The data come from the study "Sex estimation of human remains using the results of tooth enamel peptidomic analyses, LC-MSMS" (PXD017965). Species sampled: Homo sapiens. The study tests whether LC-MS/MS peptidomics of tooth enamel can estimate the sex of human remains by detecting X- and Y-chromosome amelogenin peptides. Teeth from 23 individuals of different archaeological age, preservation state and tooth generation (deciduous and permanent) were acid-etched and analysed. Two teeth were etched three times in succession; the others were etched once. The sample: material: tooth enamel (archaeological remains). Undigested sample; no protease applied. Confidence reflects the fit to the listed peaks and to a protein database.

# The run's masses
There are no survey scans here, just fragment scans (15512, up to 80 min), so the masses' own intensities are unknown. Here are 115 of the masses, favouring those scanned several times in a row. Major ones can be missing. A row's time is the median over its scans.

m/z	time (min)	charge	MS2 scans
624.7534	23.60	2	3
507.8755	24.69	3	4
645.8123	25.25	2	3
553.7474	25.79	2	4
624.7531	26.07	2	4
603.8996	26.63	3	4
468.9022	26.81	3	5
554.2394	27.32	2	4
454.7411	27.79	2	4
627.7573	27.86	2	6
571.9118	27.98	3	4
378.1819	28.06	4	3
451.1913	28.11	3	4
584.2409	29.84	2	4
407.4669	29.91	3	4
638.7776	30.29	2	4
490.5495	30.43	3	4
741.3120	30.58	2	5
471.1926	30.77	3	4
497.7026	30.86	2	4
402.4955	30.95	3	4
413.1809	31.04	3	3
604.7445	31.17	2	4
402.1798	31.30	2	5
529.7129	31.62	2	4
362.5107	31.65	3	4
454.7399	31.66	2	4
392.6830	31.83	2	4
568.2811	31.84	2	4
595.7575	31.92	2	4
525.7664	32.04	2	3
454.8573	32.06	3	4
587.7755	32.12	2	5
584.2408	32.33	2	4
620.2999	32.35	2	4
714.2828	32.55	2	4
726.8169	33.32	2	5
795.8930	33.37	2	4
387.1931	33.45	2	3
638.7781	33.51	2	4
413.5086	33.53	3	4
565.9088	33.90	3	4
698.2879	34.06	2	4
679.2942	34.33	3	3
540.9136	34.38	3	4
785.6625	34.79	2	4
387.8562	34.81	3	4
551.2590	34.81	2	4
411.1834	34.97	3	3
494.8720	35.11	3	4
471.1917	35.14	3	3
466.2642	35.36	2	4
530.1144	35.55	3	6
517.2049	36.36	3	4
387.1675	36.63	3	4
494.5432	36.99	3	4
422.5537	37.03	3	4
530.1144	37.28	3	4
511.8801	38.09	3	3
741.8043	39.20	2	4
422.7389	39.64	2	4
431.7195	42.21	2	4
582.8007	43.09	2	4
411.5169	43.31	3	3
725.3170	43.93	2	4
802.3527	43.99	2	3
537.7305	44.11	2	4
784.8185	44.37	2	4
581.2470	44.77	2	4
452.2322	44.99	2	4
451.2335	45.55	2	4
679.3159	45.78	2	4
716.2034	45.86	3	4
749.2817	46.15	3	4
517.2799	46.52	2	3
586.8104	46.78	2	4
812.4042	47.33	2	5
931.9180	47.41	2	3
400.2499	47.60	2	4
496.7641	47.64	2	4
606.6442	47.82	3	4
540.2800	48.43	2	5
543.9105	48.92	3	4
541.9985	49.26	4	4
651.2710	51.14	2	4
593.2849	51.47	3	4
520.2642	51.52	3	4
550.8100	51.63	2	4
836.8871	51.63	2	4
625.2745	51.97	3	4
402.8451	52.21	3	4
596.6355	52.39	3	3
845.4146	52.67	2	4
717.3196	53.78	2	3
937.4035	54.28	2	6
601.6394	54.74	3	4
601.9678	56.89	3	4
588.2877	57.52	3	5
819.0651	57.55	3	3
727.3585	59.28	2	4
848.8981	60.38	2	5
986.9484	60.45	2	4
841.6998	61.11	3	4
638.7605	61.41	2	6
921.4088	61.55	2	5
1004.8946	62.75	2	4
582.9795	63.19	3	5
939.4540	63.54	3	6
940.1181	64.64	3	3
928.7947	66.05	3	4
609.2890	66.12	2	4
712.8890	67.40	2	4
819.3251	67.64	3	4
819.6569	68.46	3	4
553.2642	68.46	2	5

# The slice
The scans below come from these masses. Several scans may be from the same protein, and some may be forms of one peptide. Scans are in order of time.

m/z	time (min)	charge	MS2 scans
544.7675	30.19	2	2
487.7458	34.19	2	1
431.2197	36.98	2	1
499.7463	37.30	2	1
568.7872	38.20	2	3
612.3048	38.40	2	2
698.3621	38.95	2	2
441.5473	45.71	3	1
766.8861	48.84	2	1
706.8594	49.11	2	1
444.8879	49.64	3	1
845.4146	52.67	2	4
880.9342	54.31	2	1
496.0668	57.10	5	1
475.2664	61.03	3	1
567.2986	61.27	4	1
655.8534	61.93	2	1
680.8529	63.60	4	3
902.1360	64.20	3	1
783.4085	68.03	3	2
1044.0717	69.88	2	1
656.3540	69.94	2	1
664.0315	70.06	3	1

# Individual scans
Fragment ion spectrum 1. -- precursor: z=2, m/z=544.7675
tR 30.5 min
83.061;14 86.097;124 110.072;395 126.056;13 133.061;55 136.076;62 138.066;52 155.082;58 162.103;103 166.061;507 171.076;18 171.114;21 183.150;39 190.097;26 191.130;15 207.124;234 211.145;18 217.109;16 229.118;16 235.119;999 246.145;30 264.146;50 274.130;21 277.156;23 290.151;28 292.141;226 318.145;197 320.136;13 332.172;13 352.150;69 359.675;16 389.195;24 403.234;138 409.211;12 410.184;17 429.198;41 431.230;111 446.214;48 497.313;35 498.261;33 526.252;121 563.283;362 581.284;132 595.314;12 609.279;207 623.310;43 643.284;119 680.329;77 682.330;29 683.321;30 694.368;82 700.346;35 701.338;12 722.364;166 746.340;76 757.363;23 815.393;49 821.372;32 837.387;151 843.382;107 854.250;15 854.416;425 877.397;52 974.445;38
Putative IDs:
  PHPGHPGYIN	0.99
Fragment matches:
y1: 133.061
y2: 246.145
y3: 409.211
y5: 563.283
y6: 700.346
y7: 757.363
y8: 854.416
b2: 235.119
b3: 332.172
b4: 389.195
b5: 526.252
b6: 623.310
b7: 680.329
b8: 843.382
y2-NH3: 229.118
y6-NH3: 683.321
y8-NH3: 837.387
y9-NH3: 974.445
b2-H2O: 217.109
a2: 207.124
a5: 498.261
a6: 595.314
a8: 815.393
PG internal: 155.082
YI internal: 277.156
HPG internal: 292.141
PGY internal: 318.145
HPGH internal: 429.198
PGYI internal: 431.230
PGHPG internal: 446.214
PGHPGY internal: 609.279
imm. L/I: 86.097
imm. H: 110.072
imm. Y: 136.076

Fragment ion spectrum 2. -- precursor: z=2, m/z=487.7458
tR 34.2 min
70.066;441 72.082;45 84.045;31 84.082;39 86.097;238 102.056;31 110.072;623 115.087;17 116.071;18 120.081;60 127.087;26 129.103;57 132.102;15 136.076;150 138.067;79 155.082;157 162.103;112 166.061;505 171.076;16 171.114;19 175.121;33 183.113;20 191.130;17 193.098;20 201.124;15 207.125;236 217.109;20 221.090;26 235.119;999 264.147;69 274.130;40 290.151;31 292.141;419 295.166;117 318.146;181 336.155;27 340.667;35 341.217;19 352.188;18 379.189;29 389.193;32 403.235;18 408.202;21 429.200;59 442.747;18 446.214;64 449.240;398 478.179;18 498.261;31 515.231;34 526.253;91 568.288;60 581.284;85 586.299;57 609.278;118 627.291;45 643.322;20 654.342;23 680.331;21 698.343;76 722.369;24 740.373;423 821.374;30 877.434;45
Against scan 1, this peptide measures about 114.04 Da lighter. The peaks in common include scan 1's b2, b4, b5 and b7. Shifted by that mass: scan 1's y2 to 132.102 (y1 here), y3 to 295.166 (y2 here), y5 to 449.240 (y4 here), y6 to 586.299 (y5 here), y7 to 643.322 (y6 here).
Putative IDs:
  PHPGHPGYI	0.99
Fragment matches:
y1: 132.102
y2: 295.166
y3: 352.188
y4: 449.240
y5: 586.299
y6: 643.322
y7: 740.373
y8: 877.434
b2: 235.119
b4: 389.193
b5: 526.253
b7: 680.331
b7(2+): 340.667
b2-H2O: 217.109
a2: 207.125
a5: 498.261
PG-CO internal: 127.087
PG internal: 155.082
GY-CO internal: 193.098
GY internal: 221.090
HPG internal: 292.141
PGY internal: 318.146
HPGH internal: 429.200
PGHPG internal: 446.214
PGHPGY internal: 609.278
imm. P: 70.066
imm. L/I: 86.097
imm. H: 110.072
imm. Y: 136.076

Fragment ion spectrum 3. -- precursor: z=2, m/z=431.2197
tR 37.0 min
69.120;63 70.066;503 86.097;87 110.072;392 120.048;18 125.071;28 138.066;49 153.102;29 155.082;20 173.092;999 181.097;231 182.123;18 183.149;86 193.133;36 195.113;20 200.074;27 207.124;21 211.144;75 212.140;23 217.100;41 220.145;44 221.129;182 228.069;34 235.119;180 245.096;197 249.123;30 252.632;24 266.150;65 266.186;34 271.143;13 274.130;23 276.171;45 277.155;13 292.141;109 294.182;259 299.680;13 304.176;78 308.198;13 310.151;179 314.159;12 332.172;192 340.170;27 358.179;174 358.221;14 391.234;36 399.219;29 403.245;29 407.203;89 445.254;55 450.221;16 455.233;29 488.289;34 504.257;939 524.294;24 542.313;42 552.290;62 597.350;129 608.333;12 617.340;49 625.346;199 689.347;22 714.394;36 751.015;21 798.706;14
Putative IDs:
  M[+15.9949]PLPPHPG	0.99
Fragment matches:
y2: 173.092
y3: 310.151
y4: 407.203
y5: 504.257
y5(2+): 252.632
y6: 617.340
y7: 714.394
b2: 245.096
b3: 358.179
b4: 455.233
b5: 552.290
b6: 689.347
y2-H2O: 155.082
y3-H2O: 292.141
b2-CH4SO: 181.097
b3-CH4SO: 294.182
b3-H2O: 340.170
b4-CH4SO: 391.234
b5-CH4SO: 488.289
b6-CH4SO: 625.346
a1: 120.048
a2: 217.100
a5: 524.294
p-CH4SO(2+): 399.219
PL-CO internal: 183.149
PP internal: 195.113
PH-CO internal: 207.124
PL internal: 211.144
PH internal: 235.119
PLP internal: 308.198
PPH internal: 332.172
LPPH internal: 445.254
PLPPH internal: 542.313
imm. P: 70.066
imm. L/I: 86.097
imm. H: 110.072

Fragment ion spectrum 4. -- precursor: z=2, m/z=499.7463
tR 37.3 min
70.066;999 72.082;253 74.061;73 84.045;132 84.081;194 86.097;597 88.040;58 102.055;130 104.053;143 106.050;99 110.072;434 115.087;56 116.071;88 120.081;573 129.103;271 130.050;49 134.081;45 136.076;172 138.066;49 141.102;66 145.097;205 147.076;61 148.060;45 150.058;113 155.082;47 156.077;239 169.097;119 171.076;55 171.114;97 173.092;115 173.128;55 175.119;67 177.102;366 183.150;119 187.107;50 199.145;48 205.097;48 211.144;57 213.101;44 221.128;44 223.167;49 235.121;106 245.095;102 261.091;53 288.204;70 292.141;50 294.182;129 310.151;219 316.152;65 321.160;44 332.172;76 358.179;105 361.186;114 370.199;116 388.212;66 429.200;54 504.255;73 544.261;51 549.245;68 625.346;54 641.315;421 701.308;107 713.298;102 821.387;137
Relative to scan 3, the neutral mass is about 137.05 Da heavier. The peaks in common include that scan's b2 and b3. Shifted by that mass, divided by the ion's charge: scan 3's y2 to 310.151 (y3 here), y4 to 544.261 (y5 here), y5 to 641.315 (y6 here), y5(2+) to 321.160 (y6(2+) here).
Putative IDs:
  M[+15.9949]PLPPHPGH	0.99
Fragment matches:
y1: 156.077
y2: 213.101
y3: 310.151
y5: 544.261
y6: 641.315
y6(2+): 321.160
b2: 245.095
b3: 358.179
y1-H2O: 138.066
y3-H2O: 292.141
y4-H2O: 429.200
b3-CH4SO: 294.182
b6-CH4SO: 625.346
PPH internal: 332.172
imm. P: 70.066
imm. L/I: 86.097
imm. M: 104.053
imm. H: 110.072

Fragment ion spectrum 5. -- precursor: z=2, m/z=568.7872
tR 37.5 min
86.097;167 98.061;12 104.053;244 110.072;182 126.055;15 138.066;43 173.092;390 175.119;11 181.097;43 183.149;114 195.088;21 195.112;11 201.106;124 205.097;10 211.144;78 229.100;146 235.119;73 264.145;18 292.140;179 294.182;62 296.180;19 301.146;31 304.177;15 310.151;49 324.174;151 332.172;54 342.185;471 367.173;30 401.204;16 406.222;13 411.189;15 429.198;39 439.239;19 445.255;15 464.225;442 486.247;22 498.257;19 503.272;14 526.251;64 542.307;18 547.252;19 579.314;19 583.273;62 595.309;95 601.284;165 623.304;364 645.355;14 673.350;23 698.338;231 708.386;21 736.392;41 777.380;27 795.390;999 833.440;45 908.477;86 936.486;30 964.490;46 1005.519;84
Against scan 3, this peptide measures about 275.13 Da heavier. Recurring here: that scan's y2 and y3. Shifted by that mass: that scan's b6 to 964.490 (b9 here).
Putative IDs:
  MPLPPHPGHPG	0.99
Fragment matches:
y2: 173.092
y3: 310.151
y4: 367.173
y5: 464.225
y6: 601.284
y6(2+): 301.146
y7: 698.338
y8: 795.390
y9: 908.477
y10: 1005.519
y10(2+): 503.272
b2: 229.100
b3: 342.185
b4: 439.239
b6: 673.350
b9: 964.490
y3-H2O: 292.140
b3-H2O: 324.174
a2: 201.106
a6: 645.355
a9: 936.486
PL-CO internal: 183.149
GH internal: 195.088
PP internal: 195.112
PL internal: 211.144
PH internal: 235.119
PPH internal: 332.172
HPGH internal: 429.198
LPPH internal: 445.255
PPHPG internal: 486.247
PHPGH internal: 526.251
PLPPH internal: 542.307
PPHPGH internal: 623.304
imm. L/I: 86.097
imm. M: 104.053
imm. H: 110.072

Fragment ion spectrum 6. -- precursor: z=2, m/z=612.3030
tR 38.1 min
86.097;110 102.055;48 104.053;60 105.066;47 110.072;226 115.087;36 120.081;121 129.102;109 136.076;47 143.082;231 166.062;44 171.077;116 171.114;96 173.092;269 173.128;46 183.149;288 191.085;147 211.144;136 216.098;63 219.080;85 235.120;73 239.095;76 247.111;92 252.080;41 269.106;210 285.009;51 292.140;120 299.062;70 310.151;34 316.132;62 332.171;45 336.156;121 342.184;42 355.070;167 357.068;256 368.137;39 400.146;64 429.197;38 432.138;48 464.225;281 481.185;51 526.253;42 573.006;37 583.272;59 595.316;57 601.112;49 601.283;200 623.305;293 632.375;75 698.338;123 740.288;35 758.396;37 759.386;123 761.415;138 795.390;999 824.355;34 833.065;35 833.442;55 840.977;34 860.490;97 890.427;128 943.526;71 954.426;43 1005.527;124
Relative to scan 5, the neutral mass is about 87.03 Da heavier. Shared peaks include that scan's y2, y3, y5, y6, y7, y8 and y10. Shifted by that mass: scan 5's b2 to 316.132 (b3 here).
Putative IDs:
  AM[+15.9949]PLPPHPGHPG	0.99
Fragment matches:
y2: 173.092
y3: 310.151
y5: 464.225
y6: 601.283
y7: 698.338
y8: 795.390
y10: 1005.527
b2: 219.080
b3: 316.132
y3-H2O: 292.140
a2: 191.085
PPH internal: 332.171
HPGH internal: 429.197
PHPGH internal: 526.253
PPHPGH internal: 623.305
imm. L/I: 86.097
imm. M: 104.053
imm. H: 110.072

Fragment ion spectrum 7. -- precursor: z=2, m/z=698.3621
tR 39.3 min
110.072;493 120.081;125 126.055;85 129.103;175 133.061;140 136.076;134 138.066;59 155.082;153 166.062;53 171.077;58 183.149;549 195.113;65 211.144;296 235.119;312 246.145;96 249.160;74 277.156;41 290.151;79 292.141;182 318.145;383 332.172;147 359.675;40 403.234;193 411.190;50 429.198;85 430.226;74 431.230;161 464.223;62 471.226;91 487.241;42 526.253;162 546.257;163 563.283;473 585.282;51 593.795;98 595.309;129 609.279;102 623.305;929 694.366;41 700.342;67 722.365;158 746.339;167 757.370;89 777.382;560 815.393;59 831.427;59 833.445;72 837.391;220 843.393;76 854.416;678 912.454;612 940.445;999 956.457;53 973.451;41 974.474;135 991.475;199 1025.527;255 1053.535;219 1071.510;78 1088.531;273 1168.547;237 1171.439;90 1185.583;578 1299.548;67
Compared with scan 1, the neutral mass is about 307.19 Da heavier. The peaks in common include that scan's y1, y2, y5, y6, y7 and y8. Moved by the same mass: that scan's b5 to 833.445 (b8 here).
Putative IDs:
  PLPPHPGHPGYIN	0.99
Fragment matches:
y1: 133.061
y2: 246.145
y5: 563.283
y6: 700.342
y7: 757.370
y8: 854.416
y9: 991.475
y10: 1088.531
y11: 1185.583
b2: 211.144
b8: 833.445
y5-NH3: 546.257
y8-NH3: 837.391
y10-NH3: 1071.510
y11-NH3: 1168.547
a2: 183.149
HPG internal: 292.141
PGY internal: 318.145
PPH internal: 332.172
HPGH internal: 429.198
PGYI internal: 431.230
PHPGH internal: 526.253
PGHPGY internal: 609.279
PPHPGH internal: 623.305
imm. H: 110.072
imm. Y: 136.076

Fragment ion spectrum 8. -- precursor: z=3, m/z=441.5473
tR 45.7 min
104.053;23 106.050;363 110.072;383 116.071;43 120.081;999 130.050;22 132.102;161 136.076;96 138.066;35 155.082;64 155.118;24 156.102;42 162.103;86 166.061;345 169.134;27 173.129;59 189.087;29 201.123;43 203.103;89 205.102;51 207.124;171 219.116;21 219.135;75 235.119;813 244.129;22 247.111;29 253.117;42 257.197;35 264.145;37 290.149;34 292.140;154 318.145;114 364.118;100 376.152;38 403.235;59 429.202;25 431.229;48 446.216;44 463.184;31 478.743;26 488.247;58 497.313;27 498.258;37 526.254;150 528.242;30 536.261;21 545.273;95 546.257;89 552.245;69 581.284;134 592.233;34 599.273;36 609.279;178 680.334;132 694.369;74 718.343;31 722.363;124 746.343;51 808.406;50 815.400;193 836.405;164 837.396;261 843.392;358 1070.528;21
Against scan 1, this peptide measures about 234.10 Da heavier. Recurring here: scan 1's b2, b5, b7 and b8.
Putative IDs:
  PHPGHPGYINFS	0.99
Fragment matches:
y1: 106.050
y2: 253.117
b2: 235.119
b5: 526.254
b7: 680.334
b8: 843.392
b9(2+): 478.743
b10: 1070.528
a2: 207.124
a5: 498.258
a8: 815.400
PG internal: 155.082
HPG internal: 292.140
PGY internal: 318.145
HPGH internal: 429.202
PGYI internal: 431.229
PGHPG internal: 446.216
PGYIN internal: 545.273
PGHPGY internal: 609.279
imm. H: 110.072
imm. F: 120.081
imm. Y: 136.076

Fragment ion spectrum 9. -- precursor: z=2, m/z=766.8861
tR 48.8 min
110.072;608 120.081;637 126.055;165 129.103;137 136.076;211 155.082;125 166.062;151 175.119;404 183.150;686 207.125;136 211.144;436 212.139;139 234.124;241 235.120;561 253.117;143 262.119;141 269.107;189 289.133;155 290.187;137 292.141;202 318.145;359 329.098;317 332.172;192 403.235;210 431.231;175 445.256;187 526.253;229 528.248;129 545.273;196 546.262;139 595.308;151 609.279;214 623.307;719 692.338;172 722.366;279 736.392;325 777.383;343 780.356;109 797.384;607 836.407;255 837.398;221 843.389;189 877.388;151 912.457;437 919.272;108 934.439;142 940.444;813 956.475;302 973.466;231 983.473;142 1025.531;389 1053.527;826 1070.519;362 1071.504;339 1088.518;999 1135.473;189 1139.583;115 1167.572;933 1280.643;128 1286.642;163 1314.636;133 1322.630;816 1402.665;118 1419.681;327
Against scan 8, the neutral mass is about 210.14 Da heavier. Recurring here: that scan's y2. Moved by the same mass: that scan's b2 to 445.256 (b4 here), b5 to 736.392 (b7 here), b8 to 1053.527 (b10 here).
Putative IDs:
  LPPHPGHPGYINFS	0.98
Fragment matches:
y2: 253.117
y7: 797.384
y8: 934.439
y10: 1088.518
y12: 1322.630
y13: 1419.681
b2: 211.144
b4: 445.256
b7: 736.392
b10: 1053.527
y7-NH3: 780.356
y13-NH3: 1402.665
b3-H2O: 290.187
a2: 183.150
a10: 1025.531
PG internal: 155.082
PH-CO internal: 207.125
NF-CO internal: 234.124
PH internal: 235.120
NF internal: 262.119
HPG internal: 292.141
PGY internal: 318.145
PPH internal: 332.172
PGYI internal: 431.231
PHPGH internal: 526.253
PGYIN internal: 545.273
PGHPGY internal: 609.279
PPHPGH internal: 623.307
PGYINF internal: 692.338
imm. H: 110.072
imm. F: 120.081
imm. Y: 136.076

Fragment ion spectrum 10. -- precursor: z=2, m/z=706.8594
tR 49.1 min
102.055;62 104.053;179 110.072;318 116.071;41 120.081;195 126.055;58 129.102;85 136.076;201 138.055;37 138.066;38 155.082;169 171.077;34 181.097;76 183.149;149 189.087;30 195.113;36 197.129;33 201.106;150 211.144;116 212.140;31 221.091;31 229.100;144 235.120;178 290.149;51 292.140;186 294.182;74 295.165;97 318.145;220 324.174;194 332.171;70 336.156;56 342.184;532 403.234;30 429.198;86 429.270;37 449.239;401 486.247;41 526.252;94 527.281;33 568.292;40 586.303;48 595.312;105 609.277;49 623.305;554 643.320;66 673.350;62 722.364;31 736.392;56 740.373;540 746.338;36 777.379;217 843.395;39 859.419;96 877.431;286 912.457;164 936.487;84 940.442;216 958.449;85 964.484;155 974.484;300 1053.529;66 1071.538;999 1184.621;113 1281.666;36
Compared with scan 5, this peptide measures about 276.14 Da heavier. Shared peaks include scan 5's b2, b3, b6 and b9. Moved by the same mass: that scan's y2 to 449.239 (y4 here), y3 to 586.303 (y5 here), y4 to 643.320 (y6 here), y5 to 740.373 (y7 here), y6 to 877.431 (y8 here).
Putative IDs:
  MPLPPHPGHPGYI	0.99
Fragment matches:
y2: 295.165
y4: 449.239
y5: 586.303
y6: 643.320
y7: 740.373
y8: 877.431
y9: 974.484
y10: 1071.538
y11: 1184.621
y12: 1281.666
b2: 229.100
b3: 342.184
b6: 673.350
b9: 964.484
b3-H2O: 324.174
a2: 201.106
a9: 936.487
PG internal: 155.082
PL-CO internal: 183.149
PP internal: 195.113
PL internal: 211.144
GY internal: 221.091
PH internal: 235.120
HPG internal: 292.140
PGY internal: 318.145
PPH internal: 332.171
HPGH internal: 429.198
PPHPG internal: 486.247
PHPGH internal: 526.252
PGHPGY internal: 609.277
PPHPGH internal: 623.305
imm. M: 104.053
imm. H: 110.072
imm. Y: 136.076

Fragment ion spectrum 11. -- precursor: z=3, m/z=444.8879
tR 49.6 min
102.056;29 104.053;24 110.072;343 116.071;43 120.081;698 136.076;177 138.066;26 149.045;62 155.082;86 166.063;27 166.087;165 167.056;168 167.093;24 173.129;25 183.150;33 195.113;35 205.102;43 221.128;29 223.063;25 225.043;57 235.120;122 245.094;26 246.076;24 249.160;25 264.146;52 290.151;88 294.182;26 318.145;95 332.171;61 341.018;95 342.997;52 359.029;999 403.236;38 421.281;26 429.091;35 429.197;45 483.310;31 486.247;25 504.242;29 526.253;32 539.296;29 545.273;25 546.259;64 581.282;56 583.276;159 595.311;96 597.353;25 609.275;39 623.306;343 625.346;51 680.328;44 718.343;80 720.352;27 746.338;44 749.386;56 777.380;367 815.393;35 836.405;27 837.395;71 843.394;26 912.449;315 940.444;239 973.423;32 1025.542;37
Putative IDs:
  PPHPGHPGYINF	0.99
Fragment matches:
y1: 166.087
b2: 195.113
b3: 332.171
b5: 486.247
b6: 623.306
b7: 720.352
b8: 777.380
b9: 940.444
a6: 595.311
a8: 749.386
a9: 912.449
PGY internal: 318.145
HPGH internal: 429.197
PHPGH internal: 526.253
PGYIN internal: 545.273
PGHPGY internal: 609.275
imm. H: 110.072
imm. F: 120.081
imm. Y: 136.076

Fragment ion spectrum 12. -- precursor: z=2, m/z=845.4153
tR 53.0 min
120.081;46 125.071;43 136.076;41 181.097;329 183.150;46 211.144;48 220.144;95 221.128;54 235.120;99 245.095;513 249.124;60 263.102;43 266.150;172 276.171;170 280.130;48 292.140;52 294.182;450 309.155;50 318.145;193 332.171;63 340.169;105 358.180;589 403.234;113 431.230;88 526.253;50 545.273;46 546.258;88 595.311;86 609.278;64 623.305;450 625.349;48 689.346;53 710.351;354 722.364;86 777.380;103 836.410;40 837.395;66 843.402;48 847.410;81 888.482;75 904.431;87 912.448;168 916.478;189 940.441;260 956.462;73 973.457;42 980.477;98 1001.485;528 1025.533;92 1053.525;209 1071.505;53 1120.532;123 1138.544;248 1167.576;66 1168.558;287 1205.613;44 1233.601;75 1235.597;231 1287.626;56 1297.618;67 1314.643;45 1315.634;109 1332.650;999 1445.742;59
Against scan 4, this peptide measures about 691.34 Da heavier. Recurring here: that scan's b2 and b3. Moved by the same mass: that scan's y1 to 847.410 (y7 here), y2 to 904.431 (y8 here), y3 to 1001.485 (y9 here), y5 to 1235.597 (y11 here), y6 to 1332.650 (y12 here).
Putative IDs:
  M[+15.9949]PLPPHPGHPGYINF	0.99
Fragment matches:
y2: 280.130
y6: 710.351
y7: 847.410
y8: 904.431
y9: 1001.485
y10: 1138.544
y11: 1235.597
y12: 1332.650
y13: 1445.742
b2: 245.095
b3: 358.180
b6: 689.346
b9: 980.477
b12: 1297.618
y2-NH3: 263.102
y12-NH3: 1315.634
b2-CH4SO: 181.097
b3-CH4SO: 294.182
b3-H2O: 340.169
b6-CH4SO: 625.349
b9-CH4SO: 916.478
p-H2O(2+): 836.410
PL-CO internal: 183.150
PL internal: 211.144
PH internal: 235.120
HPG internal: 292.140
PGY internal: 318.145
PPH internal: 332.171
PGYI internal: 431.230
PHPGH internal: 526.253
PGYIN internal: 545.273
PGHPGY internal: 609.278
PPHPGH internal: 623.305
imm. F: 120.081
imm. Y: 136.076

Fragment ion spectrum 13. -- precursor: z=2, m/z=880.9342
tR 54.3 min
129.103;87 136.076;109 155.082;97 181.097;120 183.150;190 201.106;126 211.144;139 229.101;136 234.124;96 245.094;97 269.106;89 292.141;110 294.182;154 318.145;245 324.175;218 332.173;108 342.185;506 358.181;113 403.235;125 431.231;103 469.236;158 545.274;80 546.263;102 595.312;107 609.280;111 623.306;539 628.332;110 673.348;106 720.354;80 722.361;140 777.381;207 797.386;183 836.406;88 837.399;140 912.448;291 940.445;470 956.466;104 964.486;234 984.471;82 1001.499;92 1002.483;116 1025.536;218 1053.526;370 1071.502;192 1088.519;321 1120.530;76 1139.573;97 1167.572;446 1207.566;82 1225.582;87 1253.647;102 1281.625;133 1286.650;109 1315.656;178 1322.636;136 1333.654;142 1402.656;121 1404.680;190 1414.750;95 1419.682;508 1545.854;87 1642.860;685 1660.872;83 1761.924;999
Compared with scan 9, the neutral mass is about 228.10 Da heavier. Recurring here: scan 9's y7, y10, y12 and y13. Moved by the same mass: that scan's b4 to 673.348 (b6 here), b7 to 964.486 (b9 here), b10 to 1281.625 (b12 here).
Putative IDs:
  MPLPPHPGHPGYINFS	0.90
Fragment matches:
y7: 797.386
y10: 1088.519
y11: 1225.582
y12: 1322.636
y13: 1419.682
b2: 229.101
b3: 342.185
b6: 673.348
b9: 964.486
b12: 1281.625
y10-NH3: 1071.502
y11-H2O: 1207.566
y13-NH3: 1402.656
b3-H2O: 324.175
a2: 201.106
HPG internal: 292.141
PGY internal: 318.145
PPH internal: 332.173
PGYI internal: 431.231
PGYIN internal: 545.274
PGHPGY internal: 609.280
PPHPGH internal: 623.306
imm. Y: 136.076

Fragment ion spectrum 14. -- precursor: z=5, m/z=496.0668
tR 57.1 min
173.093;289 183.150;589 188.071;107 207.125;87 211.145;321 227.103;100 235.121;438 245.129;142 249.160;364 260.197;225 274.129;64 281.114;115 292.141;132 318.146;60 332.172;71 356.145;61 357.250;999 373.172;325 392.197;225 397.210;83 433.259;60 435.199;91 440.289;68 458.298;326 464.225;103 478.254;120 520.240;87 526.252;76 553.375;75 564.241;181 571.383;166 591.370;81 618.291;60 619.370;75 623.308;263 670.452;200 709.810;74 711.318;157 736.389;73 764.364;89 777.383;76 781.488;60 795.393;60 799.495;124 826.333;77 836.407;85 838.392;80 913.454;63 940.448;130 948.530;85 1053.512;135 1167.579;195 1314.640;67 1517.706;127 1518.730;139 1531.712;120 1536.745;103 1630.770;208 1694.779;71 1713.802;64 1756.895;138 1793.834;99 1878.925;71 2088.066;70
Putative IDs:
  LPPHPGHPGYINFSYEVLTPLK	0.90
Fragment matches:
y2: 260.197
y3: 357.250
y4: 458.298
y5: 571.383
y6: 670.452
y7: 799.495
b2: 211.145
b7: 736.389
y4-H2O: 440.289
y5-H2O: 553.375
y7-H2O: 781.488
a2: 183.150
HPG internal: 292.141
PGY internal: 318.146
PPH internal: 332.172
PHPGH internal: 526.252
PPHPGH internal: 623.308

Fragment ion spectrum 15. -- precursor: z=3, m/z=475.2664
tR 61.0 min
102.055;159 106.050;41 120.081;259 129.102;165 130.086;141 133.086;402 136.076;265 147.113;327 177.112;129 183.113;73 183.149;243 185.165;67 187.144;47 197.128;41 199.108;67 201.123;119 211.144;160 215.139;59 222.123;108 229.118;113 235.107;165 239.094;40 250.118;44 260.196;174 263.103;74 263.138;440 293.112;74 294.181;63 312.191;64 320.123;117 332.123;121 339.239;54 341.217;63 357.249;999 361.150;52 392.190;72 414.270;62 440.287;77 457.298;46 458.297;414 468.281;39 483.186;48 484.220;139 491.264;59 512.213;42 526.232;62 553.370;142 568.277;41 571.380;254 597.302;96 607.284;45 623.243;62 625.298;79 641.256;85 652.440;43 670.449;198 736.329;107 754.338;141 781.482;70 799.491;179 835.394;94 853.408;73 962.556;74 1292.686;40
Compared with scan 14, the neutral mass is about 1052.52 Da lighter. Recurring here: that scan's y2, y3, y4, y5, y6 and y7.
Putative IDs:
  INFSYEVLTPLK	0.99
Fragment matches:
y1: 147.113
y2: 260.196
y3: 357.249
y4: 458.297
y5: 571.380
y6: 670.449
y7: 799.491
y8: 962.556
b5: 625.298
b6: 754.338
b7: 853.408
y1-H2O: 129.102
y1-NH3: 130.086
y3-H2O: 339.239
y4-H2O: 440.287
y5-H2O: 553.370
y6-H2O: 652.440
y7-H2O: 781.482
y11-H2O: 1292.686
b5-H2O: 607.284
b6-H2O: 736.329
b7-H2O: 835.394
a5: 597.302
PL-CO internal: 183.149
LT-CO internal: 187.144
LT-H2O internal: 197.128
TP internal: 199.108
EV-CO internal: 201.123
PL internal: 211.144
LT internal: 215.139
EV internal: 229.118
FS internal: 235.107
YE internal: 293.112
LTP-H2O internal: 294.181
LTP internal: 312.191
NFSY internal: 512.213
imm. E: 102.055
imm. F: 120.081
imm. Y: 136.076

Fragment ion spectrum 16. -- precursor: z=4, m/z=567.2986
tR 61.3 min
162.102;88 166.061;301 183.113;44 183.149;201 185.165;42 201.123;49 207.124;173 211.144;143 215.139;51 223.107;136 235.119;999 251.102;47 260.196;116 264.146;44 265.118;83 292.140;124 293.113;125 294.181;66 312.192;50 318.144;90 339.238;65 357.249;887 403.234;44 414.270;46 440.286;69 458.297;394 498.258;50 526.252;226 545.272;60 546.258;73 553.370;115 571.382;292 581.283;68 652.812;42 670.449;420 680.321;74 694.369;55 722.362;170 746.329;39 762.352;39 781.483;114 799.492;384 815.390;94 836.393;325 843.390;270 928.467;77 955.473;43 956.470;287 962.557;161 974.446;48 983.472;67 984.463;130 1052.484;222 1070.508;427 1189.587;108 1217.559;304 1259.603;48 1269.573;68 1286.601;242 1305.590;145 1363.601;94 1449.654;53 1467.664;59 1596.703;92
Against scan 14, this peptide measures about 210.13 Da lighter. The peaks in common include that scan's y2, y3, y4, y5, y6 and y7. Moved by the same mass: scan 14's b7 to 526.252 (b5 here).
Putative IDs:
  PHPGHPGYINFSYEVLTPLK	0.99
Fragment matches:
y2: 260.196
y3: 357.249
y4: 458.297
y5: 571.382
y6: 670.449
y7: 799.492
y8: 962.557
b2: 235.119
b5: 526.252
b7: 680.321
b8: 843.390
b9: 956.470
b10: 1070.508
b12(2+): 652.812
b17(2+): 955.473
y3-H2O: 339.238
y4-H2O: 440.286
y5-H2O: 553.370
y7-H2O: 781.483
b12-H2O: 1286.601
a2: 207.124
a5: 498.258
a8: 815.390
PL-CO internal: 183.149
PL internal: 211.144
LT internal: 215.139
SY-CO internal: 223.107
SY internal: 251.102
YE-CO internal: 265.118
HPG internal: 292.140
YE internal: 293.113
LTP-H2O internal: 294.181
LTP internal: 312.192
PGY internal: 318.144
PGYIN internal: 545.272

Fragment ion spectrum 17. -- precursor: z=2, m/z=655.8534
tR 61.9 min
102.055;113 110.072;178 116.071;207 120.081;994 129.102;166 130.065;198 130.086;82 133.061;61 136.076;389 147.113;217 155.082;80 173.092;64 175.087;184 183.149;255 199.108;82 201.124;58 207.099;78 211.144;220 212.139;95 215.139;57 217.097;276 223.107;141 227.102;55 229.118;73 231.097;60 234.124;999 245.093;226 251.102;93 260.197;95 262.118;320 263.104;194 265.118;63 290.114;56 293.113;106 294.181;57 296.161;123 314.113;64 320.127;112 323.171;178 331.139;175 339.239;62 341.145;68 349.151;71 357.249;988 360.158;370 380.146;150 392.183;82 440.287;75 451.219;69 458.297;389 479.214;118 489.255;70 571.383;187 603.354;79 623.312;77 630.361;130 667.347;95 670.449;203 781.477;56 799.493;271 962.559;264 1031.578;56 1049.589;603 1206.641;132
Relative to scan 15, this peptide measures about 113.09 Da lighter. The peaks in common include that scan's y1, y2, y3, y4, y5, y6, y7 and y8.
Putative IDs:
  NFSYEVLTPLK	0.99
Fragment matches:
y1: 147.113
y2: 260.197
y3: 357.249
y4: 458.297
y5: 571.383
y6: 670.449
y7: 799.493
y8: 962.559
y9: 1049.589
b2: 262.118
b3: 349.151
y1-H2O: 129.102
y1-NH3: 130.086
y3-H2O: 339.239
y4-H2O: 440.287
y7-H2O: 781.477
y9-H2O: 1031.578
b2-NH3: 245.093
b3-H2O: 331.139
a2: 234.124
PL-CO internal: 183.149
TP internal: 199.108
EV-CO internal: 201.124
PL internal: 211.144
LT internal: 215.139
SY-CO internal: 223.107
EV internal: 229.118
SY internal: 251.102
YE-CO internal: 265.118
YE internal: 293.113
SYE internal: 380.146
YEV internal: 392.183
SYEV internal: 479.214
imm. E: 102.055
imm. F: 120.081
imm. Y: 136.076

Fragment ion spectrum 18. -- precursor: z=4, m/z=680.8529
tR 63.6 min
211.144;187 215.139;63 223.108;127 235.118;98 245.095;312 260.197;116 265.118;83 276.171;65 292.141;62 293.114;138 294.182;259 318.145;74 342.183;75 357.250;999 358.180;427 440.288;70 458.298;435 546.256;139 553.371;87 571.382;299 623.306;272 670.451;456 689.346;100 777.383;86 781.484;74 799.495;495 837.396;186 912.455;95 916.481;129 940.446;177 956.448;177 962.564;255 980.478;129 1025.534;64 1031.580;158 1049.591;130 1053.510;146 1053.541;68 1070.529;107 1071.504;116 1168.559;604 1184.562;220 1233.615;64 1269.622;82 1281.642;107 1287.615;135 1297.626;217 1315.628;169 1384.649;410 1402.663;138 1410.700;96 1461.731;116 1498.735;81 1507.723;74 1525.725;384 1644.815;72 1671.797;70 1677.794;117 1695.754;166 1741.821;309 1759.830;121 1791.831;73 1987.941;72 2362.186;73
Against scan 12, this peptide measures about 1030.57 Da heavier. Recurring here: scan 12's b2, b3, b6, b9 and b12.
Putative IDs:
  M[+15.9949]PLPPHPGHPGYINFSYEVLTPLK	0.99
Fragment matches:
y2: 260.197
y3: 357.250
y4: 458.298
y5: 571.382
y6: 670.451
y7: 799.495
y8: 962.564
y9: 1049.591
b2: 245.095
b3: 358.180
b6: 689.346
b9: 980.478
b12: 1297.626
b13: 1410.700
y4-H2O: 440.288
y5-H2O: 553.371
y7-H2O: 781.484
y9-H2O: 1031.580
b3-CH4SO: 294.182
b9-CH4SO: 916.481
b12-CH4SO: 1233.615
b14-NH3: 1507.723
b16-NH3: 1741.821
a12: 1269.622
PL internal: 211.144
LT internal: 215.139
PH internal: 235.118
YE-CO internal: 265.118
HPG internal: 292.141
YE internal: 293.114
PGY internal: 318.145
PPHPGH internal: 623.306

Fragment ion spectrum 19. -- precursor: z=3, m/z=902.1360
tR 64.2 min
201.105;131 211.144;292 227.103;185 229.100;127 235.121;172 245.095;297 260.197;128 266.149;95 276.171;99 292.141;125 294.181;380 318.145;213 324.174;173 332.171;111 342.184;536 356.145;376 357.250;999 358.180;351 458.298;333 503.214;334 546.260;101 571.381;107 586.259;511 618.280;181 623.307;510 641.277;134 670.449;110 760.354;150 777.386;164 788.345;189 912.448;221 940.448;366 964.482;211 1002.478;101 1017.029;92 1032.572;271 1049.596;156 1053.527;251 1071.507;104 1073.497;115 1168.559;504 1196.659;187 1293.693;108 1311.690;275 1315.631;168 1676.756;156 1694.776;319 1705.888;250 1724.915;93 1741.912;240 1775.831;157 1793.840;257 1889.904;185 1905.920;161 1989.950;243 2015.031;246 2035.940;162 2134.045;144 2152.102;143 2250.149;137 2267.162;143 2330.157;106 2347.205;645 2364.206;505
Relative to scan 18, the neutral mass is about 16.00 Da lighter. Recurring here: scan 18's y2, y3, y4, y5, y6 and y9. Shifted by that mass: that scan's b2 to 229.100, b3 to 342.184, b9 to 964.482.
Putative IDs:
  MPLPPHPGHPGYINFSYEVLTPLK	0.90
Fragment matches:
y2: 260.197
y3: 357.250
y4: 458.298
y5: 571.381
y6: 670.449
y9: 1049.596
y10: 1196.659
b2: 229.100
b3: 342.184
b9: 964.482
b17: 1905.920
y18-NH3: 2015.031
y19-NH3: 2152.102
b3-H2O: 324.174
b21-H2O: 2330.157
a2: 201.105
HPG internal: 292.141
PGY internal: 318.145
PPH internal: 332.171
PPHPGH internal: 623.307

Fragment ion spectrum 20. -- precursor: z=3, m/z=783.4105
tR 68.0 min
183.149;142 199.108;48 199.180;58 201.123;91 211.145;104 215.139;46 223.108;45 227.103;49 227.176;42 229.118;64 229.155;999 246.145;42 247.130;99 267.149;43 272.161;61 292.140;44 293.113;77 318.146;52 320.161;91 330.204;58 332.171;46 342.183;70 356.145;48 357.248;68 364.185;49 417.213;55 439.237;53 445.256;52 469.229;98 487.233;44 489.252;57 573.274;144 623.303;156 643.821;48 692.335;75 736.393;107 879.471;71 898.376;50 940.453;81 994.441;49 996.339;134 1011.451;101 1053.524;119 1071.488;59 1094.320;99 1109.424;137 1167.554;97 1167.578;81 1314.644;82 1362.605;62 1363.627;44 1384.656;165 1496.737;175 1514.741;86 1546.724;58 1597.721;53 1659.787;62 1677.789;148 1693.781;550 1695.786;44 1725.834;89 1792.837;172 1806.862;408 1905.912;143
Against scan 14, this peptide measures about 128.09 Da lighter. The peaks in common include that scan's b2 and b7. Moved by the same mass: that scan's y3 to 229.155 (y2 here), y4 to 330.204 (y3 here).
Putative IDs:
  LPPHPGHPGYINFSYEVLTPL	0.99
Fragment matches:
y2: 229.155
y3: 330.204
b2: 211.145
b4: 445.256
b7: 736.393
b10: 1053.524
b14: 1514.741
b15: 1677.789
b16: 1806.862
b17: 1905.912
b14-H2O: 1496.737
b15-H2O: 1659.787
a2: 183.149
HPG internal: 292.140
PGY internal: 318.146
PPH internal: 332.171
PPHPGH internal: 623.303

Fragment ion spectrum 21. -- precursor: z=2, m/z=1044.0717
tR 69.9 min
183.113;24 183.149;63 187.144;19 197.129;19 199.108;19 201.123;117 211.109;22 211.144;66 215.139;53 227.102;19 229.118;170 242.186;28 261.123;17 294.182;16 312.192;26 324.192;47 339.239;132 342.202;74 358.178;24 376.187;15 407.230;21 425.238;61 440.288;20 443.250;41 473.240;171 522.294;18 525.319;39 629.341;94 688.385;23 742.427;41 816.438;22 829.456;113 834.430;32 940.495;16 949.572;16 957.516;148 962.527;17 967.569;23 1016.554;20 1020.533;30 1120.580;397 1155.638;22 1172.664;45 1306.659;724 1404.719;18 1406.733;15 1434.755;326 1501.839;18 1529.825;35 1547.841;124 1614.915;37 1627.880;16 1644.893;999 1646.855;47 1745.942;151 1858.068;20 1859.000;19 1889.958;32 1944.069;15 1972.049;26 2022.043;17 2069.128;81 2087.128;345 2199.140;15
Putative IDs:
  EVLTPLKWYQSIRPPYP	0.99
Fragment matches:
y3: 376.187
y4: 473.240
y5: 629.341
y6: 742.427
y7: 829.456
y8: 957.516
y9: 1120.580
y10: 1306.659
y11: 1434.755
y12: 1547.841
y13: 1644.893
y14: 1745.942
b2: 229.118
b3: 342.202
b4: 443.250
b8: 967.569
b13: 1614.915
y2-H2O: 261.123
y3-H2O: 358.178
y8-NH3: 940.495
y12-H2O: 1529.825
b2-H2O: 211.109
b3-H2O: 324.192
b4-H2O: 425.238
b5-H2O: 522.294
a2: 201.123
p: 2087.128
PL-CO internal: 183.149
LT-CO internal: 187.144
LT-H2O internal: 197.129
TP internal: 199.108
PL internal: 211.144
LT internal: 215.139
LK internal: 242.186
LTP-H2O internal: 294.182
LTP internal: 312.192
PLK internal: 339.239
TPLK internal: 440.288
PLKW internal: 525.319
PLKWY internal: 688.385
PLKWYQ internal: 816.438

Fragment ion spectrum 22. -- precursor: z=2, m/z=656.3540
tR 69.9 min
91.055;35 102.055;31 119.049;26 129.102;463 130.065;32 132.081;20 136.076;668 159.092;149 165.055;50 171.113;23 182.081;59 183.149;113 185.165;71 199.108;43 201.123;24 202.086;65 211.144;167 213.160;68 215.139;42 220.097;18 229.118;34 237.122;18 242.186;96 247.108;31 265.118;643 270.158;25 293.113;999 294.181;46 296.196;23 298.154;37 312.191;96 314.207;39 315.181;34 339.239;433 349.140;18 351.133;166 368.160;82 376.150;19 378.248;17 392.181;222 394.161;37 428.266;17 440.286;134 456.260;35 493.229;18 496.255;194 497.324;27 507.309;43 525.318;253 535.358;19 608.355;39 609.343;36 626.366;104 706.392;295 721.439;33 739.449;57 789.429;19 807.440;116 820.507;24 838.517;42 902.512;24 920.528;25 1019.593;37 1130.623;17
Putative IDs:
  YEVLTPLKWY	0.99
Fragment matches:
y1: 182.081
y2: 368.160
y3: 496.255
y4: 609.343
y5: 706.392
y6: 807.440
y7: 920.528
y8: 1019.593
b2: 293.113
b3: 392.181
b9: 1130.623
y6-H2O: 789.429
y7-H2O: 902.512
a2: 265.118
TP-CO internal: 171.113
PL-CO internal: 183.149
VL-CO internal: 185.165
TP internal: 199.108
EV-CO internal: 201.123
PL internal: 211.144
VL internal: 213.160
LT internal: 215.139
EV internal: 229.118
LK internal: 242.186
LTP-H2O internal: 294.181
VLT-H2O internal: 296.196
LTP internal: 312.191
VLT internal: 314.207
KW internal: 315.181
PLK internal: 339.239
LKW internal: 428.266
TPLK internal: 440.286
PLKW internal: 525.318
imm. E: 102.055
imm. Y: 136.076
imm. W: 159.092

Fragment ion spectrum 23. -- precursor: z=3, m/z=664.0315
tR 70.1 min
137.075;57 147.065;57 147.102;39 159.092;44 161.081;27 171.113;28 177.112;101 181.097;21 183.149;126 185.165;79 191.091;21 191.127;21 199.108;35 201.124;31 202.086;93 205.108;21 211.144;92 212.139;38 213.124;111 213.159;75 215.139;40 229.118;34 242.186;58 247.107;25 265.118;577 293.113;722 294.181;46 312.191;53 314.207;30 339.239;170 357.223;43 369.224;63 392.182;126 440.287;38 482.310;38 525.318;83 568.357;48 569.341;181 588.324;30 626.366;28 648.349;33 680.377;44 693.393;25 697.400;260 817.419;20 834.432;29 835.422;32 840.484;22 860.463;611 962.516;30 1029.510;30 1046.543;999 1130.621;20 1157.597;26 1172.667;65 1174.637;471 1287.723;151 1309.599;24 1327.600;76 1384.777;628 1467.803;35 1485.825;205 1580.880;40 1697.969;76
Compared with scan 22, the neutral mass is about 678.38 Da heavier. Recurring here: that scan's b2, b3 and b9. Shifted by that mass: that scan's y1 to 860.463 (y7 here), y2 to 1046.543 (y8 here), y3 to 1174.637 (y9 here), y4 to 1287.723 (y10 here), y5 to 1384.777 (y11 here).
Putative IDs:
  YEVLTPLKWYQSIRPP	0.99
Fragment matches:
y2: 213.124
y3: 369.224
y4: 482.310
y5: 569.341
y6: 697.400
y7: 860.463
y8: 1046.543
y9: 1174.637
y10: 1287.723
y11: 1384.777
y12: 1485.825
y14: 1697.969
b2: 293.113
b3: 392.182
b9: 1130.621
y6-NH3: 680.377
y8-NH3: 1029.510
y12-H2O: 1467.803
y14-H2O(2+): 840.484
a2: 265.118
TP-CO internal: 171.113
TP-H2O internal: 181.097
PL-CO internal: 183.149
VL-CO internal: 185.165
TP internal: 199.108
SI internal: 201.124
PL internal: 211.144
VL internal: 213.159
LT internal: 215.139
EV internal: 229.118
LK internal: 242.186
LTP-H2O internal: 294.181
LTP internal: 312.191
VLT internal: 314.207
PLK internal: 339.239
SIR internal: 357.223
TPLK internal: 440.287
PLKW internal: 525.318
imm. W: 159.092

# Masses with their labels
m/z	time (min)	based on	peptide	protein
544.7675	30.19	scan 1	PHPGHPGYIN	AMELX (or a close relative)
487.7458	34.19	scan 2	PHPGHPGYI	AMELX (or a close relative)
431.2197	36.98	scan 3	M[+15.9949]PLPPHPG	AMELX (or a close relative)
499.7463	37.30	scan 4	M[+15.9949]PLPPHPGH	AMELX (or a close relative)
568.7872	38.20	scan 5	MPLPPHPGHPG	AMELX (or a close relative)
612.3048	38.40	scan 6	AM[+15.9949]PLPPHPGHPG	AMELX (or a close relative)
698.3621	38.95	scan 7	PLPPHPGHPGYIN	AMELX (or a close relative)
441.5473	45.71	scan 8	PHPGHPGYINFS	AMELX (or a close relative)
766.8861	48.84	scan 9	LPPHPGHPGYINFS	AMELX (or a close relative)
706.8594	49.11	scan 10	MPLPPHPGHPGYI	AMELX (or a close relative)
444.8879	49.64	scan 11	PPHPGHPGYINF	AMELX (or a close relative)
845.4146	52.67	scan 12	M[+15.9949]PLPPHPGHPGYINF	AMELX (or a close relative)
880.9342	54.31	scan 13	MPLPPHPGHPGYINFS	AMELX (or a close relative)
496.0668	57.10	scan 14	LPPHPGHPGYINFSYEVLTPLK	AMELX
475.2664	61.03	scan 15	INFSYEVLTPLK	AMELX
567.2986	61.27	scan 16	PHPGHPGYINFSYEVLTPLK	AMELX
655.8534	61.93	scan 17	NFSYEVLTPLK	AMELX
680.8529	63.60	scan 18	M[+15.9949]PLPPHPGHPGYINFSYEVLTPLK	AMELX
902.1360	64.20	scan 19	MPLPPHPGHPGYINFSYEVLTPLK	AMELX
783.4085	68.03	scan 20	LPPHPGHPGYINFSYEVLTPL	AMELX
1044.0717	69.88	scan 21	EVLTPLKWYQSIRPPYP	AMELX
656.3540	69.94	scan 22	YEVLTPLKWY	AMELX
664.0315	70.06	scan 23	YEVLTPLKWYQSIRPP	AMELX

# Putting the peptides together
- Scans 1, 2, 3, 4, 5, 6, 7, 8, 9, 10, 11, 12, 13, 14, 15, 16, 17, 18, 19, 20, 21, 22 and 23: 22 peptides of Amelogenin, X isoform (AMELX, Q99217). These scans cover residues 16-50 of its 191 residues. 13 of the peptides could also come from a close relative.